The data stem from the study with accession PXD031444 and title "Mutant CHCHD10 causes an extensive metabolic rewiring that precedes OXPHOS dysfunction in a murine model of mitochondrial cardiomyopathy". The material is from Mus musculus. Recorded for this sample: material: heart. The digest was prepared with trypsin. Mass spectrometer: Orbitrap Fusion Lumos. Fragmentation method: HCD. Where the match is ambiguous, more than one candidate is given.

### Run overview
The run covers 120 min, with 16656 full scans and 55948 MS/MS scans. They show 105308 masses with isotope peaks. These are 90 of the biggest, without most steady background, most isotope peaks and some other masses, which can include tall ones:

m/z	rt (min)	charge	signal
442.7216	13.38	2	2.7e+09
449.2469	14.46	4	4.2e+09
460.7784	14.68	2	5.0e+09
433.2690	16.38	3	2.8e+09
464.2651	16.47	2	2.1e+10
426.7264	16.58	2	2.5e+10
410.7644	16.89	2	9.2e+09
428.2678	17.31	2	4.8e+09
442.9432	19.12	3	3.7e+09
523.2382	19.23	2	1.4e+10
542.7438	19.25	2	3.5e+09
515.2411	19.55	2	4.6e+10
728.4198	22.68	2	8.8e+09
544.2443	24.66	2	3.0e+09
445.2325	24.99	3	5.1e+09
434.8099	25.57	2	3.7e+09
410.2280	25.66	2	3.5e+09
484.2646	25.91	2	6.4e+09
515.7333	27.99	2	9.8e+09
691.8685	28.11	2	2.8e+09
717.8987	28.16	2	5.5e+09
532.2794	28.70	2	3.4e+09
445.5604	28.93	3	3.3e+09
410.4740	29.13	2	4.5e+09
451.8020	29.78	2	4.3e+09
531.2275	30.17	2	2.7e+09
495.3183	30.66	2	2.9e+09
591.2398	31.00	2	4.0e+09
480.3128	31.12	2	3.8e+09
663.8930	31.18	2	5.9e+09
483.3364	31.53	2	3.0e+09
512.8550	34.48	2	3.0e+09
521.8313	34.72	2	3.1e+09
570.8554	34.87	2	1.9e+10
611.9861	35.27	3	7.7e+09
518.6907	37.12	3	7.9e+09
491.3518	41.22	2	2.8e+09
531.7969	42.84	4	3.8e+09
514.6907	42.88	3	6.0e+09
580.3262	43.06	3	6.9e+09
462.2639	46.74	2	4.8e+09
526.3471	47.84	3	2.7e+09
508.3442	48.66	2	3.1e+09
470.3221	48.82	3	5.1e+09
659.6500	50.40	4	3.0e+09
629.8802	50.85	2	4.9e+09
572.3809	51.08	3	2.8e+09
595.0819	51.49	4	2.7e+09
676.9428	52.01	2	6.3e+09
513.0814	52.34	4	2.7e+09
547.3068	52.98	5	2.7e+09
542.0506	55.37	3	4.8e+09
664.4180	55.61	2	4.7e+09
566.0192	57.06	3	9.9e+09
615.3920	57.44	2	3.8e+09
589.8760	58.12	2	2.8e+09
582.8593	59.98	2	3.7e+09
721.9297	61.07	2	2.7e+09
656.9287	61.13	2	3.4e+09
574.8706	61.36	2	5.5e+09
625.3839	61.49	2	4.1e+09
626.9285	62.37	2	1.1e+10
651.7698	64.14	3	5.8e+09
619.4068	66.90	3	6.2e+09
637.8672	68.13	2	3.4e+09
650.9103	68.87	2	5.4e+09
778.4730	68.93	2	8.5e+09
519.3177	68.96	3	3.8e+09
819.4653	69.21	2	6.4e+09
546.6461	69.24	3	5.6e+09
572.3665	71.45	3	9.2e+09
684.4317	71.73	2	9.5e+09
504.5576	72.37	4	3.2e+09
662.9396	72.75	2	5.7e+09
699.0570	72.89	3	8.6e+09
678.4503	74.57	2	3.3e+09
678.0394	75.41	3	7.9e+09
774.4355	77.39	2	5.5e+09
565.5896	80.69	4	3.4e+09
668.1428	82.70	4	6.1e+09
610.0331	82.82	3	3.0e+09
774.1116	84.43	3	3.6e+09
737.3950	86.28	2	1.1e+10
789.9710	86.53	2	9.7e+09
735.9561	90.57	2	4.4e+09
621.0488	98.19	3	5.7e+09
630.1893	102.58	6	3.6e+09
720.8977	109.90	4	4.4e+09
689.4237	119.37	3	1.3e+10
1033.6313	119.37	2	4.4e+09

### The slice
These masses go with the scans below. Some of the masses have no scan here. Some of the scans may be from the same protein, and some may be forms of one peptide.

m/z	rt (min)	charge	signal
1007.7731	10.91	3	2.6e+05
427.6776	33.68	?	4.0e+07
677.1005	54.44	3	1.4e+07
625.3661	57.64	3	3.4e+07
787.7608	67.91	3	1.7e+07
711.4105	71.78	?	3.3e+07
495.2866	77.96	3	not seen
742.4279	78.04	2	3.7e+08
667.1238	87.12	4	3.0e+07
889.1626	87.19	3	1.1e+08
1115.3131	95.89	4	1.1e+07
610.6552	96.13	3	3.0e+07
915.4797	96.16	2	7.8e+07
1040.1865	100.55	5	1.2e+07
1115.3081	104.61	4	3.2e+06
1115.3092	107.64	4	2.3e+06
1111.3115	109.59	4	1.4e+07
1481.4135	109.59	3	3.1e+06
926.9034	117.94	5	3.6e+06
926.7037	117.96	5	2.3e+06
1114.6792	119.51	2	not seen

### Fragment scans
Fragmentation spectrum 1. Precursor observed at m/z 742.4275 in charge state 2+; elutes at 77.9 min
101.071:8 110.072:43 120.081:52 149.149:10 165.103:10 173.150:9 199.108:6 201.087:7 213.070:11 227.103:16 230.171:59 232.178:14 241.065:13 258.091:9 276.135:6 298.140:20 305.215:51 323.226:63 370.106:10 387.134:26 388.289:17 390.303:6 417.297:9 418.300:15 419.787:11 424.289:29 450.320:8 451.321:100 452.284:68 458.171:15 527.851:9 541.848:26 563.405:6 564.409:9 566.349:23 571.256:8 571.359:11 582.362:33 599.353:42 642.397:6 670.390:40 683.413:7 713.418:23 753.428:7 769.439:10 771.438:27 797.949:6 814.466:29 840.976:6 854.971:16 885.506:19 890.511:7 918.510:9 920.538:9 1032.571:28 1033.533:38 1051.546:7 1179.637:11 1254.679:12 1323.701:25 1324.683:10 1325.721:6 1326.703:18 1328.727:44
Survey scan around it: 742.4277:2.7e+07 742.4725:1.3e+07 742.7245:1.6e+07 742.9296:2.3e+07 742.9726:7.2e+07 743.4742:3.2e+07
Putative IDs: {"[+304.2071]-FFATFDK[+304.2071]": "99%"}
Peak annotations: immonium F = 120.081, whole tag = 305.215, a1 = 424.289, y1 = 451.321, b1 = 452.284, y2 = 566.349, a2 = 571.359, b2 = 599.353, a3 = 642.397, b3 = 670.390, y3 = 713.418, b4-H2O = 753.428, b4 = 771.438, y4 = 814.466, y5 = 885.506, a5 = 890.511, b5 = 918.510, y6 = 1032.571, b6 = 1033.533

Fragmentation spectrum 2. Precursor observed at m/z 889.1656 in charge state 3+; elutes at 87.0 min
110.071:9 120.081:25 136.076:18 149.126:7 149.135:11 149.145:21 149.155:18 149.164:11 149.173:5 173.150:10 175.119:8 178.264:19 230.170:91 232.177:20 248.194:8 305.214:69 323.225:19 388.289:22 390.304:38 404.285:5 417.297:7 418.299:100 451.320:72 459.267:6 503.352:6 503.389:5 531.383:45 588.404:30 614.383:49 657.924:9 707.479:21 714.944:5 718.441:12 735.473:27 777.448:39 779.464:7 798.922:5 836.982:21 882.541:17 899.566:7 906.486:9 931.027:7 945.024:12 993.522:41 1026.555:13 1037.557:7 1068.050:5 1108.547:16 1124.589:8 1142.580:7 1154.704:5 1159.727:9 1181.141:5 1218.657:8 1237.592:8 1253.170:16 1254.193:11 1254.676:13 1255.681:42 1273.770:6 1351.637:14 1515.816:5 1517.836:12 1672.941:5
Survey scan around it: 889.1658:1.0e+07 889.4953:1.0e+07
Putative IDs: {"[+304.2071]-LLGFFK[+304.2071]NEDSEYYK[+304.2071]": "99%"}
Peak annotations: immonium F = 120.081, immonium Y = 136.076, whole tag = 305.214, a1 = 390.304, b1 = 418.299, y1 = 451.320, a2 = 503.389, b2 = 531.383, b3 = 588.404, y2 = 614.383, b6++ = 657.924, a4 = 707.479, b7++ = 714.944, b4 = 735.473, y3 = 777.448, b8++ = 779.464, b9++ = 836.982, b5 = 882.541, y4 = 906.486, b11++ = 945.024, y5 = 993.522, b12++ = 1026.555, y12++ = 1068.050, y6 = 1108.547, y13++ = 1124.589, y7 = 1237.592, y8 = 1351.637

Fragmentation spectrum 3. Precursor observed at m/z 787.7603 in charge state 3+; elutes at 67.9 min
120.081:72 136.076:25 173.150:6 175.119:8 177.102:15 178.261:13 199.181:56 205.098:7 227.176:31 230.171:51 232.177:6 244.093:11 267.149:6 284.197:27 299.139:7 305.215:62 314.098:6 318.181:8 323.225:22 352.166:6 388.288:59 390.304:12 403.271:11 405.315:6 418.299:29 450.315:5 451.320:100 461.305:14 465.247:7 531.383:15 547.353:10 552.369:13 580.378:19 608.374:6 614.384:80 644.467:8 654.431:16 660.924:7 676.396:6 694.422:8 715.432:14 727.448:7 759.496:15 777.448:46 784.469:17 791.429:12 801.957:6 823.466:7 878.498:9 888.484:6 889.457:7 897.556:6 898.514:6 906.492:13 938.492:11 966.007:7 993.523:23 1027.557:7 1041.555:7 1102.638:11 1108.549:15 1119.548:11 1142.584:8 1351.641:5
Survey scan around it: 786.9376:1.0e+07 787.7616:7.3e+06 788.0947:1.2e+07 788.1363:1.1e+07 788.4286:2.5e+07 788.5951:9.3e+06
Compared with scan 2, this peptide measures about 304.22 Da lighter. The peaks in common include scan 2's y1, y2, y3, y4, y5, y6 and y8.
Putative IDs: {"LLGFFK[+304.2071]NEDSEYYK[+304.2071]": "99%"}
Peak annotations: immonium F = 120.081, immonium Y = 136.076, int(GF-CO) = 177.102, a2 = 199.181, int(GF) = 205.098, b2 = 227.176, int(NE) = 244.093, b3 = 284.197, whole tag = 305.215, int(LGF) = 318.181, int(GFF) = 352.166, y1 = 451.320, int(LGFF) = 465.247, int(K[+304.2071]N) = 547.353, int(FK[+304.2071]) = 580.378, y2 = 614.384, int(K[+304.2071]NE) = 676.396, int(FK[+304.2071]N) = 694.422, int(FFK[+304.2071]) = 727.448, y3 = 777.448, int(GFFK[+304.2071]) = 784.469, int(FK[+304.2071]NE) = 823.466, y4-H2O = 888.484, y4-NH3 = 889.457, y4 = 906.492, y10++ = 966.007, y5 = 993.523, y6 = 1108.549, y8 = 1351.641

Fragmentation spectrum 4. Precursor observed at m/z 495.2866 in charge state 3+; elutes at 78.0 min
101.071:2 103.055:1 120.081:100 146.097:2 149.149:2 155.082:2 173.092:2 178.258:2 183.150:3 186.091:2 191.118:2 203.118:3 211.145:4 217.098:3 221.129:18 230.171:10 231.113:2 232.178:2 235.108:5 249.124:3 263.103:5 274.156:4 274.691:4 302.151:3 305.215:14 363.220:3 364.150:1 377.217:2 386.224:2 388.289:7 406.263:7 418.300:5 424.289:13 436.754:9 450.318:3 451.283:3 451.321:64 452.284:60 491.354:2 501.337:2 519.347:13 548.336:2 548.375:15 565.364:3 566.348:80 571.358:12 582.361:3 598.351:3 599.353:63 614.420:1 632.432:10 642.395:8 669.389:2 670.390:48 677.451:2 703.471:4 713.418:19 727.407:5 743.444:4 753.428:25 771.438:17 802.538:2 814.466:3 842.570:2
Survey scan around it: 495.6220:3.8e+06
Same neutral mass as scan 1, at another charge and at about the same time. Shared peaks include scan 1's b1, b2, b3, b4, y1, y2, y3 and y4.
Putative IDs: {"[+304.2071]-FFATFDK[+304.2071]": "99%"}
Peak annotations: immonium F = 120.081, int(AT-H2O) = 155.082, int(AT) = 173.092, int(TF-CO) = 221.129, int(TF-H2O) = 231.113, int(FD-CO) = 235.108, int(TF) = 249.124, int(FD) = 263.103, whole tag = 305.215, int(TFD) = 364.150, a1 = 424.289, y1 = 451.321, b1 = 452.284, y2-H2O = 548.336, y2 = 566.348, a2 = 571.358, b2 = 599.353, a3 = 642.395, b3 = 670.390, y3 = 713.418, a4 = 743.444, b4-H2O = 753.428, b4 = 771.438, y4 = 814.466

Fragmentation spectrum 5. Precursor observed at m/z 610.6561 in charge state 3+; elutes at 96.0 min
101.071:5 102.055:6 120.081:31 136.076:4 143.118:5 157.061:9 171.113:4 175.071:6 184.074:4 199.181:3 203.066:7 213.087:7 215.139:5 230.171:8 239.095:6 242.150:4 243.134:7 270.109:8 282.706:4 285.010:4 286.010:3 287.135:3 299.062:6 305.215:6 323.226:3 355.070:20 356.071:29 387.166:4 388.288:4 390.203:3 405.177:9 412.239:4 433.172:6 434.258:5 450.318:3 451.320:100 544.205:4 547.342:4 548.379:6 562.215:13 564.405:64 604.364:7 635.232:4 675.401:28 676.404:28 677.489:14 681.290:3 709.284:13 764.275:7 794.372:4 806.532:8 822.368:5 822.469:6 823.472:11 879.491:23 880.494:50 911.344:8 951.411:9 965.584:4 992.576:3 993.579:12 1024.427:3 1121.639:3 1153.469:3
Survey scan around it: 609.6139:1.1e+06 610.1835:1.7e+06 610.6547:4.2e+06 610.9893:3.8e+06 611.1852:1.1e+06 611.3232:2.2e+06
Putative IDs: {"SDPDGYEFLEILK[+304.2071]": "99%"}
Peak annotations: immonium E = 102.055, immonium F = 120.081, immonium Y = 136.076, a2 = 175.071, b2 = 203.066, int(PDG) = 270.109, y2++ = 282.706, whole tag = 305.215, int(EFL) = 390.203, int(PDGY) = 433.172, y1 = 451.320, int(PDGYE) = 562.215, y2 = 564.405, b6 = 635.232, y3 = 677.489, int(PDGYEF) = 709.284, b7 = 764.275, y4 = 806.532, b8 = 911.344, b9 = 1024.427, b10 = 1153.469

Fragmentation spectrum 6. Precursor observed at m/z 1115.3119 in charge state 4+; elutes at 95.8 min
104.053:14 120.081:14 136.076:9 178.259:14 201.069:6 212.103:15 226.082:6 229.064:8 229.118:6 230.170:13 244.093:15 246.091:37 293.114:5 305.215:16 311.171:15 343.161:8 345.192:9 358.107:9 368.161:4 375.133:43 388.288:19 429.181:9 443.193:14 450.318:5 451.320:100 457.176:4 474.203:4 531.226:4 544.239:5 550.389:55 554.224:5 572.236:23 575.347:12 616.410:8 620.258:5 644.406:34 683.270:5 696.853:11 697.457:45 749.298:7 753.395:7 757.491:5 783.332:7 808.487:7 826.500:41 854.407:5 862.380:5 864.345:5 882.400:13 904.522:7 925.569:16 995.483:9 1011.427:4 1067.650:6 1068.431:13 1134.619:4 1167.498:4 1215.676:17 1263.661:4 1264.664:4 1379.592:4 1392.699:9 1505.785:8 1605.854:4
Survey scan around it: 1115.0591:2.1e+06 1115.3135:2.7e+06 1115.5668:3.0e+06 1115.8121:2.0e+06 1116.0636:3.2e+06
Putative IDs: {"MNEVGFYEPFM[+15.9949]DEPNVIPNK[+304.2071]PYTEEELVEFVK[+304.2071]": "70%", "MNEVGFYEPFMDEP[+15.9949]NVIPNK[+304.2071]PYTEEELVEFVK[+304.2071]": "10%", "MNEVGFYEP[+15.9949]FMDEPNVIPNK[+304.2071]PYTEEELVEFVK[+304.2071]": "10%"}
Peak annotations for the leading candidate: immonium M = 104.053, immonium F = 120.081, immonium Y = 136.076, int(PN) = 212.103, int(NE-H2O) = 226.082, b2-NH3 = 229.064, int(EV) = 229.118, int(NE) = 244.093, b2 = 246.091, int(YE) = 293.114, whole tag = 305.215, int(PNV) = 311.171, int(NEV) = 343.161, b3-NH3 = 358.107, int(GFY) = 368.161, b3 = 375.133, y1 = 451.320, b4-NH3 = 457.176, b4 = 474.203, b5 = 531.226, y2 = 550.389, y7-H2O++ = 575.347, int(PYTEE) = 620.258, int(PNK[+304.2071]) = 644.406, y3 = 697.457, int(PYTEEE) = 749.298, int(IPNK[+304.2071]) = 757.491, y4-H2O = 808.487, y4 = 826.500, int(PNK[+304.2071]PY) = 904.522, y5 = 925.569, y15++ = 1215.676

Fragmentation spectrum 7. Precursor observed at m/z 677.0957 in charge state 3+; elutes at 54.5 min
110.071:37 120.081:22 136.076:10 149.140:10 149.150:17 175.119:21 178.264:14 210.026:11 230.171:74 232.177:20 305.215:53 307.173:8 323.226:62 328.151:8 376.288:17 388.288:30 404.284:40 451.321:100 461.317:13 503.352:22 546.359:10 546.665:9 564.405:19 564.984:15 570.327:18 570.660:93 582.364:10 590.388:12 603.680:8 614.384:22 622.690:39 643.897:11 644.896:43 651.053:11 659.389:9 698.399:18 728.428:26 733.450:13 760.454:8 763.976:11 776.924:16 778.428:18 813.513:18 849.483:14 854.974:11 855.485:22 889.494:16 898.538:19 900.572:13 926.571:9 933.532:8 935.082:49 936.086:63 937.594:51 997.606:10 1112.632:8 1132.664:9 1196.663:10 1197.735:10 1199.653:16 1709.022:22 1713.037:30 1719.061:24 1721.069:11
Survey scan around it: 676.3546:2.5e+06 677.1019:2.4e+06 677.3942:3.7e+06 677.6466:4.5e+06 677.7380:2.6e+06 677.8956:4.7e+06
Putative IDs: {"[+304.2071]-VVSLSEK[+304.2071]NLK[+304.2071]": "90%"}
Peak annotations: whole tag = 305.215, a1 = 376.288, b1 = 404.284, y1 = 451.321, b2 = 503.352, y2 = 564.405, b3 = 590.388, b8++ = 733.450, y8++ = 763.976, y9++ = 813.513

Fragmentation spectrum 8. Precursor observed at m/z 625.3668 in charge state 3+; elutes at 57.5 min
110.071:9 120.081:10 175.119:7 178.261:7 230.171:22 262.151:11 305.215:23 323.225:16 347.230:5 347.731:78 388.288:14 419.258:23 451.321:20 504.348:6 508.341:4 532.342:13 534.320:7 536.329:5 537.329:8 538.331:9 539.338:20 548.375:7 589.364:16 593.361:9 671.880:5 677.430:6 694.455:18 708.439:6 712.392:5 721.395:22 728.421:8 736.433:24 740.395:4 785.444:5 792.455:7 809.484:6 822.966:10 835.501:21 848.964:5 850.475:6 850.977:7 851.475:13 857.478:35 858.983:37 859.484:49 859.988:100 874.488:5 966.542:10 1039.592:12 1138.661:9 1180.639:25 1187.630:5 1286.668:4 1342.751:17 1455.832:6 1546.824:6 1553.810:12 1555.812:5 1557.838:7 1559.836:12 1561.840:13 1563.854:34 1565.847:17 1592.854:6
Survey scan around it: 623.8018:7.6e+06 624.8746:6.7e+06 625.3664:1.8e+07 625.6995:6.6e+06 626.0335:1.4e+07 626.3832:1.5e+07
Putative IDs: {"[+304.2071]-NIGFVMVDSRK[+304.2071]": "99%"}
Peak annotations: immonium F = 120.081, whole tag = 305.215, y3++ = 347.731, b1 = 419.258, y1 = 451.321, a2 = 504.348, b2 = 532.342, b3 = 589.364, y9++ = 671.880, y3-NH3 = 677.430, y3 = 694.455, a4 = 708.439, b10++ = 712.392, y10++ = 728.421, b4 = 736.433, y4-NH3 = 792.455, y4 = 809.484, b5 = 835.501, b6 = 966.542, y6 = 1039.592, y7 = 1138.661, b8 = 1180.639, y9 = 1342.751, y10 = 1455.832

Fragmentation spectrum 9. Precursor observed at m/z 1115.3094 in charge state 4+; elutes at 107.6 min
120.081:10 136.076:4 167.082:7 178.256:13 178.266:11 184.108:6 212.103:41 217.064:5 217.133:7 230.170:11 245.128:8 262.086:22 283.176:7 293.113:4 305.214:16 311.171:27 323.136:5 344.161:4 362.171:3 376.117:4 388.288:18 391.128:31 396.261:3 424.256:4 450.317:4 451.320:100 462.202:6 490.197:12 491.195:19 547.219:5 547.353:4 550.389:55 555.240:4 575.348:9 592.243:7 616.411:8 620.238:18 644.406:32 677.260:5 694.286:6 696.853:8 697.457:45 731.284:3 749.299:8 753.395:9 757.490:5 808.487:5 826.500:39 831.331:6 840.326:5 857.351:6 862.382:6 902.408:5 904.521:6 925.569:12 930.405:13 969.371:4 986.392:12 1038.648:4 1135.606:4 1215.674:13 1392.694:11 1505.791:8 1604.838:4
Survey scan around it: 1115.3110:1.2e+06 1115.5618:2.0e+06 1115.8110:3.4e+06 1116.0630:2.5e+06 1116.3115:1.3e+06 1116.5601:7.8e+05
Putative IDs: {"M[+15.9949]NEVGFYEPFMDEPNVIPNK[+304.2071]PYTEEELVEFVK[+304.2071]": "90%"}
Peak annotations: immonium F = 120.081, immonium Y = 136.076, int(PN-CO) = 184.108, int(PN) = 212.103, int(PF-CO) = 217.133, int(PF) = 245.128, b2 = 262.086, int(YE) = 293.113, whole tag = 305.214, int(PNV) = 311.171, int(PYT-H2O) = 344.161, int(PYT) = 362.171, int(MDE) = 376.117, b3 = 391.128, int(PNVI) = 424.256, y1 = 451.320, a4 = 462.202, b4 = 490.197, int(PFMD) = 491.195, b5 = 547.219, int(NK[+304.2071]) = 547.353, y2 = 550.389, y7-H2O++ = 575.348, int(PFMDE) = 620.238, int(PNK[+304.2071]) = 644.406, b6-NH3 = 677.260, b6 = 694.286, y3 = 697.457, int(PYTEEE) = 749.299, int(IPNK[+304.2071]) = 757.490, y4-H2O = 808.487, y4 = 826.500, b7-NH3 = 840.326, b7 = 857.351, int(PNK[+304.2071]PY) = 904.521, y5 = 925.569, b8-NH3 = 969.371, b8 = 986.392, y6 = 1038.648, y15++ = 1215.674

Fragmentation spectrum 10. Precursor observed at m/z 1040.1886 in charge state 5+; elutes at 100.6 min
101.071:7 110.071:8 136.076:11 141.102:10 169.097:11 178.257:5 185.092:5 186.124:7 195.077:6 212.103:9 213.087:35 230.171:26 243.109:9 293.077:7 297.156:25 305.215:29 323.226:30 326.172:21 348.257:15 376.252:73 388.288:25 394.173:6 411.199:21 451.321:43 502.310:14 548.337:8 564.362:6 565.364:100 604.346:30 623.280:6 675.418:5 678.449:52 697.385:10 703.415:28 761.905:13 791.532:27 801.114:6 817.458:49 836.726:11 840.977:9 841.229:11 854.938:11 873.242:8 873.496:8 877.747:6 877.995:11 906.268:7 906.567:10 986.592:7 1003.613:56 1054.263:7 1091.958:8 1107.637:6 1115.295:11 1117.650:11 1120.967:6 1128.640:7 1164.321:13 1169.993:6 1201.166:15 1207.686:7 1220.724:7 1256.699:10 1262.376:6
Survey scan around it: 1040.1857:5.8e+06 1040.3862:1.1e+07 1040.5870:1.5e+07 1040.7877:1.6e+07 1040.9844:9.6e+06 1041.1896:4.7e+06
Putative IDs: unassigned

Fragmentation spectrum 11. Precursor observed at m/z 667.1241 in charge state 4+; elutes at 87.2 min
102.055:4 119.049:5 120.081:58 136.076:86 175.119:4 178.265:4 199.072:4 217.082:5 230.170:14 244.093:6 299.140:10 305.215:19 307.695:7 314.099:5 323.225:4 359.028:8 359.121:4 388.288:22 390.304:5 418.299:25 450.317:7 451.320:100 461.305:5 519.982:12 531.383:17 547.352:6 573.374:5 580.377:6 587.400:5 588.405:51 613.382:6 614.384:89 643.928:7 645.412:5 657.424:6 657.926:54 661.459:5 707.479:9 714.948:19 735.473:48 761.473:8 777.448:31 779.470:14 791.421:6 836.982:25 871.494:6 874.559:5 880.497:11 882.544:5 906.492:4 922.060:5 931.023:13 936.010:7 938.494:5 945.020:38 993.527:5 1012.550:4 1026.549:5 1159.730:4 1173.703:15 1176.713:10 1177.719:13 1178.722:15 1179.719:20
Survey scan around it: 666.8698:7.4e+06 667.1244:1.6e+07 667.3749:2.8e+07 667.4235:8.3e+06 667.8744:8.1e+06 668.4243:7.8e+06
Same neutral mass as scan 2, in a different charge state and at about the same time. The peaks in common include that scan's b9++, b11++, b12++, y1, y2, y3, y4 and y5.
Putative IDs: {"[+304.2071]-LLGFFK[+304.2071]NEDSEYYK[+304.2071]": "99%"}
Peak annotations: immonium E = 102.055, immonium F = 120.081, immonium Y = 136.076, int(SE-H2O) = 199.072, int(SE) = 217.082, int(NE) = 244.093, whole tag = 305.215, y2++ = 307.695, int(NED) = 359.121, a1 = 390.304, b1 = 418.299, y1 = 451.320, b2 = 531.383, int(K[+304.2071]N) = 547.352, int(FK[+304.2071]) = 580.377, b3 = 588.405, y2 = 614.384, b6++ = 657.926, a4 = 707.479, b7++ = 714.948, b4 = 735.473, y3 = 777.448, b8++ = 779.470, int(K[+304.2071]NED) = 791.421, b9++ = 836.982, b10-H2O++ = 871.494, b10++ = 880.497, b5 = 882.544, y4 = 906.492, b11-H2O++ = 936.010, b11++ = 945.020, y5 = 993.527, b12++ = 1026.549
Another precursor seems to contribute: [+304.2071]-TLIEILATR (2+, m/z 667.42): y1 = 175.119, y5 = 573.374, b4 = 761.473, b5 = 874.559, b8 = 1159.730

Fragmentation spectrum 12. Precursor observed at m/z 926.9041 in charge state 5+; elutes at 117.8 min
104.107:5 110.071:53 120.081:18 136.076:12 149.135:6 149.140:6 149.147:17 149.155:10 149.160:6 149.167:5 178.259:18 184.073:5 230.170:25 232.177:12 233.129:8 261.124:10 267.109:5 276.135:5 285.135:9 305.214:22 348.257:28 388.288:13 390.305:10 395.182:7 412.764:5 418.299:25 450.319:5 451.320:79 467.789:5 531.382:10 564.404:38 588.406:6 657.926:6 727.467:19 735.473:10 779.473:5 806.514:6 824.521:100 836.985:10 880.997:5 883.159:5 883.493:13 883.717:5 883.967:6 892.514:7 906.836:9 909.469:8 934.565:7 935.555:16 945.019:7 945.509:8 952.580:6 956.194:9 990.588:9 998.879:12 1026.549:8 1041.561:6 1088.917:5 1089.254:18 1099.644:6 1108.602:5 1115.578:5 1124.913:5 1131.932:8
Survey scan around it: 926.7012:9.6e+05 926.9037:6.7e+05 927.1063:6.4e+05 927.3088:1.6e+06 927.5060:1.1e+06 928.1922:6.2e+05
Putative IDs: {"[+304.2071]-LLGFFK[+304.2071]NEDSEYYK[+304.2071]AFQEAAEHFQPYIK[+304.2071] via the M+1 peak": "98%"}
Peak annotations: immonium H = 110.071, immonium F = 120.081, immonium Y = 136.076, int(PY-CO) = 233.129, int(PY) = 261.124, int(EH) = 267.109, int(FQ) = 276.135, int(HF) = 285.135, whole tag = 305.214, a1 = 390.305, y4++ = 412.764, b1 = 418.299, y1 = 451.320, b2 = 531.382, y2 = 564.404, b3 = 588.406, b6++ = 657.926, y3 = 727.467, b4 = 735.473, b8++ = 779.473, y4-H2O = 806.514, y4 = 824.521, b9++ = 836.985, b14+++ = 883.159, b14+++ iso1 = 883.493, b15+++ = 906.836, y5-NH3 = 935.555, b11++ = 945.019, y5 = 952.580, b12++ = 1026.549, b18+++ = 1041.561, b20+++ = 1088.917, b20+++ iso1 = 1089.254, y6 = 1099.644, b21+++ = 1131.932

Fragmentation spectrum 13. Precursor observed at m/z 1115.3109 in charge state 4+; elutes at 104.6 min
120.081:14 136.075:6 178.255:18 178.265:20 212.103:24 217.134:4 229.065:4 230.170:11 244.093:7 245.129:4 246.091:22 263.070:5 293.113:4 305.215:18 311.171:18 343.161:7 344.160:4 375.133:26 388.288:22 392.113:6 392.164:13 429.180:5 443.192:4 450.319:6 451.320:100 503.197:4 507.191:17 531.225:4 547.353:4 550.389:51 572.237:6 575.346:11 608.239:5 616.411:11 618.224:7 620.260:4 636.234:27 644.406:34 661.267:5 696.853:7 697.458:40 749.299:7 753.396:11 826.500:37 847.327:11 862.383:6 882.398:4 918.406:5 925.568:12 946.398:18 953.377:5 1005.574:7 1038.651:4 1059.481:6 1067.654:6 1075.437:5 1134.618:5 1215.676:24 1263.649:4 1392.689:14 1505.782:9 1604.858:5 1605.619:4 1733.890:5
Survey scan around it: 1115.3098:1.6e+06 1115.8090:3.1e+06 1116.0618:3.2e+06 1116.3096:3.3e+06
Same precursor as scan 9, but 3 min earlier. A modification may sit on another residue here, which would move the fragments between the two sites. Recurring here: scan 9's y1, y2, y3, y4, y5, y6 and y15++.
Putative IDs: {"MNEVGFYEPFM[+15.9949]DEPNVIPNK[+304.2071]PYTEEELVEFVK[+304.2071]": "80%", "MNEVGFYEP[+15.9949]FMDEPNVIPNK[+304.2071]PYTEEELVEFVK[+304.2071]": "10%", "another sequence or form": "10%"}
Peak annotations for the leading candidate: immonium F = 120.081, immonium Y = 136.075, int(PN) = 212.103, int(PF-CO) = 217.134, b2-NH3 = 229.065, int(NE) = 244.093, int(PF) = 245.129, b2 = 246.091, int(M[+15.9949]D) = 263.070, int(YE) = 293.113, whole tag = 305.215, int(PNV) = 311.171, int(NEV) = 343.161, b3 = 375.133, int(M[+15.9949]DE) = 392.113, int(PFM[+15.9949]) = 392.164, y1 = 451.320, int(PFM[+15.9949]D) = 507.191, b5 = 531.225, int(NK[+304.2071]) = 547.353, y2 = 550.389, y7-H2O++ = 575.346, int(PYTEE) = 620.260, int(PFM[+15.9949]DE) = 636.234, int(PNK[+304.2071]) = 644.406, b6-NH3 = 661.267, y3 = 697.458, int(PYTEEE) = 749.299, y4 = 826.500, y5 = 925.568, b8-NH3 = 953.377, int(PNK[+304.2071]PYT) = 1005.574, y6 = 1038.651, y15++ = 1215.676, b13 = 1605.619

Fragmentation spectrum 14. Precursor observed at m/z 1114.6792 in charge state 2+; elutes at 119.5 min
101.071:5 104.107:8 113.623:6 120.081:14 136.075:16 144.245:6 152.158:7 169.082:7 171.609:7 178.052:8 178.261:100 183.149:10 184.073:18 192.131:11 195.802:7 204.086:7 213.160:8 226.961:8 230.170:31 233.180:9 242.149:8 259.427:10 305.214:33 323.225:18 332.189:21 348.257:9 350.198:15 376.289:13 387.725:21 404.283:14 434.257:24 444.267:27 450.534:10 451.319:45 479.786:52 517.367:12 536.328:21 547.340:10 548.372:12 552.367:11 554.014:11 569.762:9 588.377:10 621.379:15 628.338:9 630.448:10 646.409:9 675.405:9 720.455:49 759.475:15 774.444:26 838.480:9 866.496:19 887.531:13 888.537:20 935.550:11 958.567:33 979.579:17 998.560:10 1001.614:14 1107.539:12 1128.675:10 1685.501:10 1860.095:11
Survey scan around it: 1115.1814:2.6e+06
Putative IDs: {"[+304.2071]-EIVLELVAQVLEHK[+304.2071]": "90%"}
Peak annotations: immonium Q = 101.071, whole tag = 305.214, b1 = 434.257, y1 = 451.319, b2 = 547.340, y2 = 588.377, b3 = 646.409, b5 = 888.537, b6 = 1001.614, y7 = 1128.675

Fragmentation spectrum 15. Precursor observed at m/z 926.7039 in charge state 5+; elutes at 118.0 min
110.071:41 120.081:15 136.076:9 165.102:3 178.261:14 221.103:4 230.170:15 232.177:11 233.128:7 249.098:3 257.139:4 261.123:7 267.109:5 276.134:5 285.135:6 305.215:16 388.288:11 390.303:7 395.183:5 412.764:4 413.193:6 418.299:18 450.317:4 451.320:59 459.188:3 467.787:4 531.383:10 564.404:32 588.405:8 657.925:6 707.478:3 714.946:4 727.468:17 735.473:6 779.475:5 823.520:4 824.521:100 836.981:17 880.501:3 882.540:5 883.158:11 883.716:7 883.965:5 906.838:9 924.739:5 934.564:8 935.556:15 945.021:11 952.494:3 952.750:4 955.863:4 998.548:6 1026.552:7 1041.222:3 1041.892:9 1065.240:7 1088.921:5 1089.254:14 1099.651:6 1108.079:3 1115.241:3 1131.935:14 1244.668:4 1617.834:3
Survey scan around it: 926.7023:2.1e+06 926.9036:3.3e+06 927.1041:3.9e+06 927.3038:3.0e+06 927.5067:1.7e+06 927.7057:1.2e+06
Against scan 2, the neutral mass is about 1964.01 Da heavier. Recurring here: scan 2's b5, b6++, b7++, b8++, b9++, b11++, b12++ and y1.
Putative IDs: {"[+304.2071]-LLGFFK[+304.2071]NEDSEYYK[+304.2071]AFQEAAEHFQPYIK[+304.2071]": "99%"}
Peak annotations: immonium H = 110.071, immonium F = 120.081, immonium Y = 136.076, int(PY-CO) = 233.128, int(EH-H2O) = 249.098, int(HF-CO) = 257.139, int(PY) = 261.123, int(EH) = 267.109, int(FQ) = 276.134, int(HF) = 285.135, whole tag = 305.215, a1 = 390.303, y4++ = 412.764, int(HFQ) = 413.193, b1 = 418.299, y1 = 451.320, b2 = 531.383, y2 = 564.404, b3 = 588.405, b6++ = 657.925, a4 = 707.478, b7++ = 714.946, y3 = 727.468, b4 = 735.473, b8++ = 779.475, y4 = 824.521, b9++ = 836.981, b10++ = 880.501, b5 = 882.540, b14+++ = 883.158, b15+++ = 906.838, y5-NH3 = 935.556, b11++ = 945.021, b16+++ = 955.863, b17+++ = 998.548, b12++ = 1026.552, b19+++ = 1065.240, b20+++ = 1088.921, b20+++ iso1 = 1089.254, y6 = 1099.651, b13++ = 1108.079, b21+++ = 1131.935

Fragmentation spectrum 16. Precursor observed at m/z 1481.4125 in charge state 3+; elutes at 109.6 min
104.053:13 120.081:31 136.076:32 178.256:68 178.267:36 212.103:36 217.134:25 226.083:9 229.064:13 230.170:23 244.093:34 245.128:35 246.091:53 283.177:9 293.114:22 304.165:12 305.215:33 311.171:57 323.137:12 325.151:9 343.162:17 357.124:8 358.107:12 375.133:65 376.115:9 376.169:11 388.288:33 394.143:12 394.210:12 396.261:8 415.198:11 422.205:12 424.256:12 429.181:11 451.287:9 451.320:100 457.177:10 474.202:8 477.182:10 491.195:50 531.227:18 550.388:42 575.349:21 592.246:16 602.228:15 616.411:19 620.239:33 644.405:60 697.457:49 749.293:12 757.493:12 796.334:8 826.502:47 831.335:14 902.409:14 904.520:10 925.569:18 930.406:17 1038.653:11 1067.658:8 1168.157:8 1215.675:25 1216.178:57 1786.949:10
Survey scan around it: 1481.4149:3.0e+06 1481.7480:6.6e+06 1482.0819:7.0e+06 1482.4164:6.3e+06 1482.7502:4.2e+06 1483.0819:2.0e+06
Compared with scan 9, the neutral mass is about 15.99 Da lighter. Recurring here: that scan's y1, y2, y3, y4, y5, y6 and y15++. Moved by the same mass: that scan's b2 to 246.091, b3 to 375.133, b4 to 474.202, b5 to 531.227.
Putative IDs: {"MNEVGFYEPFMDEPNVIPNK[+304.2071]PYTEEELVEFVK[+304.2071]": "90%"}
Peak annotations: immonium M = 104.053, immonium F = 120.081, immonium Y = 136.076, b2-NH3 = 229.064, b2 = 246.091, int(VGF) = 304.165, whole tag = 305.215, int(PNV) = 311.171, int(NEV-H2O) = 325.151, int(NEV) = 343.162, b3-H2O = 357.124, b3-NH3 = 358.107, b3 = 375.133, int(MDE) = 376.115, int(PFM) = 376.169, int(FMD) = 394.143, int(PNVI) = 424.256, y1 = 451.320, b4-NH3 = 457.177, b4 = 474.202, int(PFMD) = 491.195, b5 = 531.227, y2 = 550.388, y7-H2O++ = 575.349, int(PFMDE) = 620.239, int(PNK[+304.2071]) = 644.405, y3 = 697.457, int(IPNK[+304.2071]) = 757.493, y4 = 826.502, int(PNK[+304.2071]PY) = 904.520, y5 = 925.569, y6 = 1038.653, y15++ = 1215.675, y15++ iso1 = 1216.178, y12 = 1786.949

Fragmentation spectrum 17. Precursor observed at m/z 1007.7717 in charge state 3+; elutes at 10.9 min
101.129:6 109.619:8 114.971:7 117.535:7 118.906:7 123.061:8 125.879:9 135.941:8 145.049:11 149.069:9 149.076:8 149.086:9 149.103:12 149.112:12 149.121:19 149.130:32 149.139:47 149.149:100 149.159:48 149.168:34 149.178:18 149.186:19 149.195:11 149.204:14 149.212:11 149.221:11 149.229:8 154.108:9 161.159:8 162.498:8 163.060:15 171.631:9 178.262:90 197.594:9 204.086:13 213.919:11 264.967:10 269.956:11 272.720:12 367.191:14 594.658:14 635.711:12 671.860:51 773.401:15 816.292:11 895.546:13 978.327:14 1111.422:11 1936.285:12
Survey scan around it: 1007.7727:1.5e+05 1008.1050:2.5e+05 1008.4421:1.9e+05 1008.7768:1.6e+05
Putative IDs: no confident match

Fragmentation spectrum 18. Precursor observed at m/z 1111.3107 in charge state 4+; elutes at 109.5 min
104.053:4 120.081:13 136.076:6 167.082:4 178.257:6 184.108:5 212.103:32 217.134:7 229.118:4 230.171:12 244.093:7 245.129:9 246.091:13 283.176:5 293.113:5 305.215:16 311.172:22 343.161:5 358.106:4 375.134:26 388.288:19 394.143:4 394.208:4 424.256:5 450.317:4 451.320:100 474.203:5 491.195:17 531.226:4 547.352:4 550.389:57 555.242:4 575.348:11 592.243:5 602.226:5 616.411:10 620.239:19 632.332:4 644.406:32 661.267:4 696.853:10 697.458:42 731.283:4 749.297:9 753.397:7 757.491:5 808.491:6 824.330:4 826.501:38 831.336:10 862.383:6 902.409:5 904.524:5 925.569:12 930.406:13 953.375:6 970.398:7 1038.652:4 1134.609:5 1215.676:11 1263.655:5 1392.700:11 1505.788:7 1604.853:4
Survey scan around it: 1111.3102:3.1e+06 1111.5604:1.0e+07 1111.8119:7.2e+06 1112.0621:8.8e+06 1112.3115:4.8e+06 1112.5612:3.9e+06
The same neutral mass as scan 16, at another charge and at about the same time. Recurring here: that scan's b5, y1, y2, y3, y4, y5, y6 and y15++.
Putative IDs: {"MNEVGFYEPFMDEPNVIPNK[+304.2071]PYTEEELVEFVK[+304.2071]": "90%"}
Peak annotations: immonium M = 104.053, immonium F = 120.081, immonium Y = 136.076, int(PN-CO) = 184.108, int(PN) = 212.103, int(PF-CO) = 217.134, int(EV) = 229.118, int(NE) = 244.093, int(PF) = 245.129, b2 = 246.091, int(YE) = 293.113, whole tag = 305.215, int(PNV) = 311.172, int(NEV) = 343.161, b3-NH3 = 358.106, b3 = 375.134, int(FMD) = 394.143, int(PNVI) = 424.256, y1 = 451.320, b4 = 474.203, int(PFMD) = 491.195, b5 = 531.226, int(NK[+304.2071]) = 547.352, y2 = 550.389, y7-H2O++ = 575.348, int(PFMDE) = 620.239, int(PNK[+304.2071]) = 644.406, b6-NH3 = 661.267, y3 = 697.458, int(PYTEEE) = 749.297, int(IPNK[+304.2071]) = 757.491, y4-H2O = 808.491, b7-NH3 = 824.330, y4 = 826.501, int(PNK[+304.2071]PY) = 904.524, y5 = 925.569, b8-NH3 = 953.375, b8 = 970.398, y6 = 1038.652, y15++ = 1215.676

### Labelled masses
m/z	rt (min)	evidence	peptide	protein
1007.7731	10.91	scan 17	unlabelled	-
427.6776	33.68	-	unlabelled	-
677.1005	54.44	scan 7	[+304.2071]-VVSLSEK[+304.2071]NLK[+304.2071]	Casq2
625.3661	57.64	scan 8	[+304.2071]-NIGFVMVDSRK[+304.2071]	Casq2
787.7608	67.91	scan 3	LLGFFK[+304.2071]NEDSEYYK[+304.2071]	Casq2
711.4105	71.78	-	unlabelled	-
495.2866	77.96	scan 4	[+304.2071]-FFATFDK[+304.2071]	Casq2
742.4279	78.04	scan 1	[+304.2071]-FFATFDK[+304.2071]	Casq2
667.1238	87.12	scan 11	[+304.2071]-LLGFFK[+304.2071]NEDSEYYK[+304.2071]	Casq2
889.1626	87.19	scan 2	[+304.2071]-LLGFFK[+304.2071]NEDSEYYK[+304.2071]	Casq2
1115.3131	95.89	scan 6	MNEVGFYEPFM[+15.9949]DEPNVIPNK[+304.2071]PYTEEELVEFVK[+304.2071] (site uncertain)	Casq2
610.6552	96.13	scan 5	SDPDGYEFLEILK[+304.2071]	Casq2
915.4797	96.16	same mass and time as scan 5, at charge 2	SDPDGYEFLEILK[+304.2071]	Casq2
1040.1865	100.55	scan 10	unlabelled	-
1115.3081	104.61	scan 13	MNEVGFYEPFM[+15.9949]DEPNVIPNK[+304.2071]PYTEEELVEFVK[+304.2071] (site uncertain)	Casq2
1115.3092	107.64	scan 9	M[+15.9949]NEVGFYEPFMDEPNVIPNK[+304.2071]PYTEEELVEFVK[+304.2071]	Casq2
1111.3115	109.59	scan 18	MNEVGFYEPFMDEPNVIPNK[+304.2071]PYTEEELVEFVK[+304.2071]	Casq2
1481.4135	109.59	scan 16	MNEVGFYEPFMDEPNVIPNK[+304.2071]PYTEEELVEFVK[+304.2071]	Casq2
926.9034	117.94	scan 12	[+304.2071]-LLGFFK[+304.2071]NEDSEYYK[+304.2071]AFQEAAEHFQPYIK[+304.2071] via the M+1 peak	Casq2
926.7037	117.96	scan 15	[+304.2071]-LLGFFK[+304.2071]NEDSEYYK[+304.2071]AFQEAAEHFQPYIK[+304.2071]	Casq2
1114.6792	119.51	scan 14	[+304.2071]-EIVLELVAQVLEHK[+304.2071]	Casq2

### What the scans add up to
- Scans 1, 2, 3, 4, 5, 6, 7, 8, 9, 11, 12, 13, 14, 15, 16 and 18: 8 peptides of Calsequestrin-2 (Casq2, O09161). These scans cover residues 34-43, 74-98, 167-201, 211-242 and 277-289 of its 415 residues.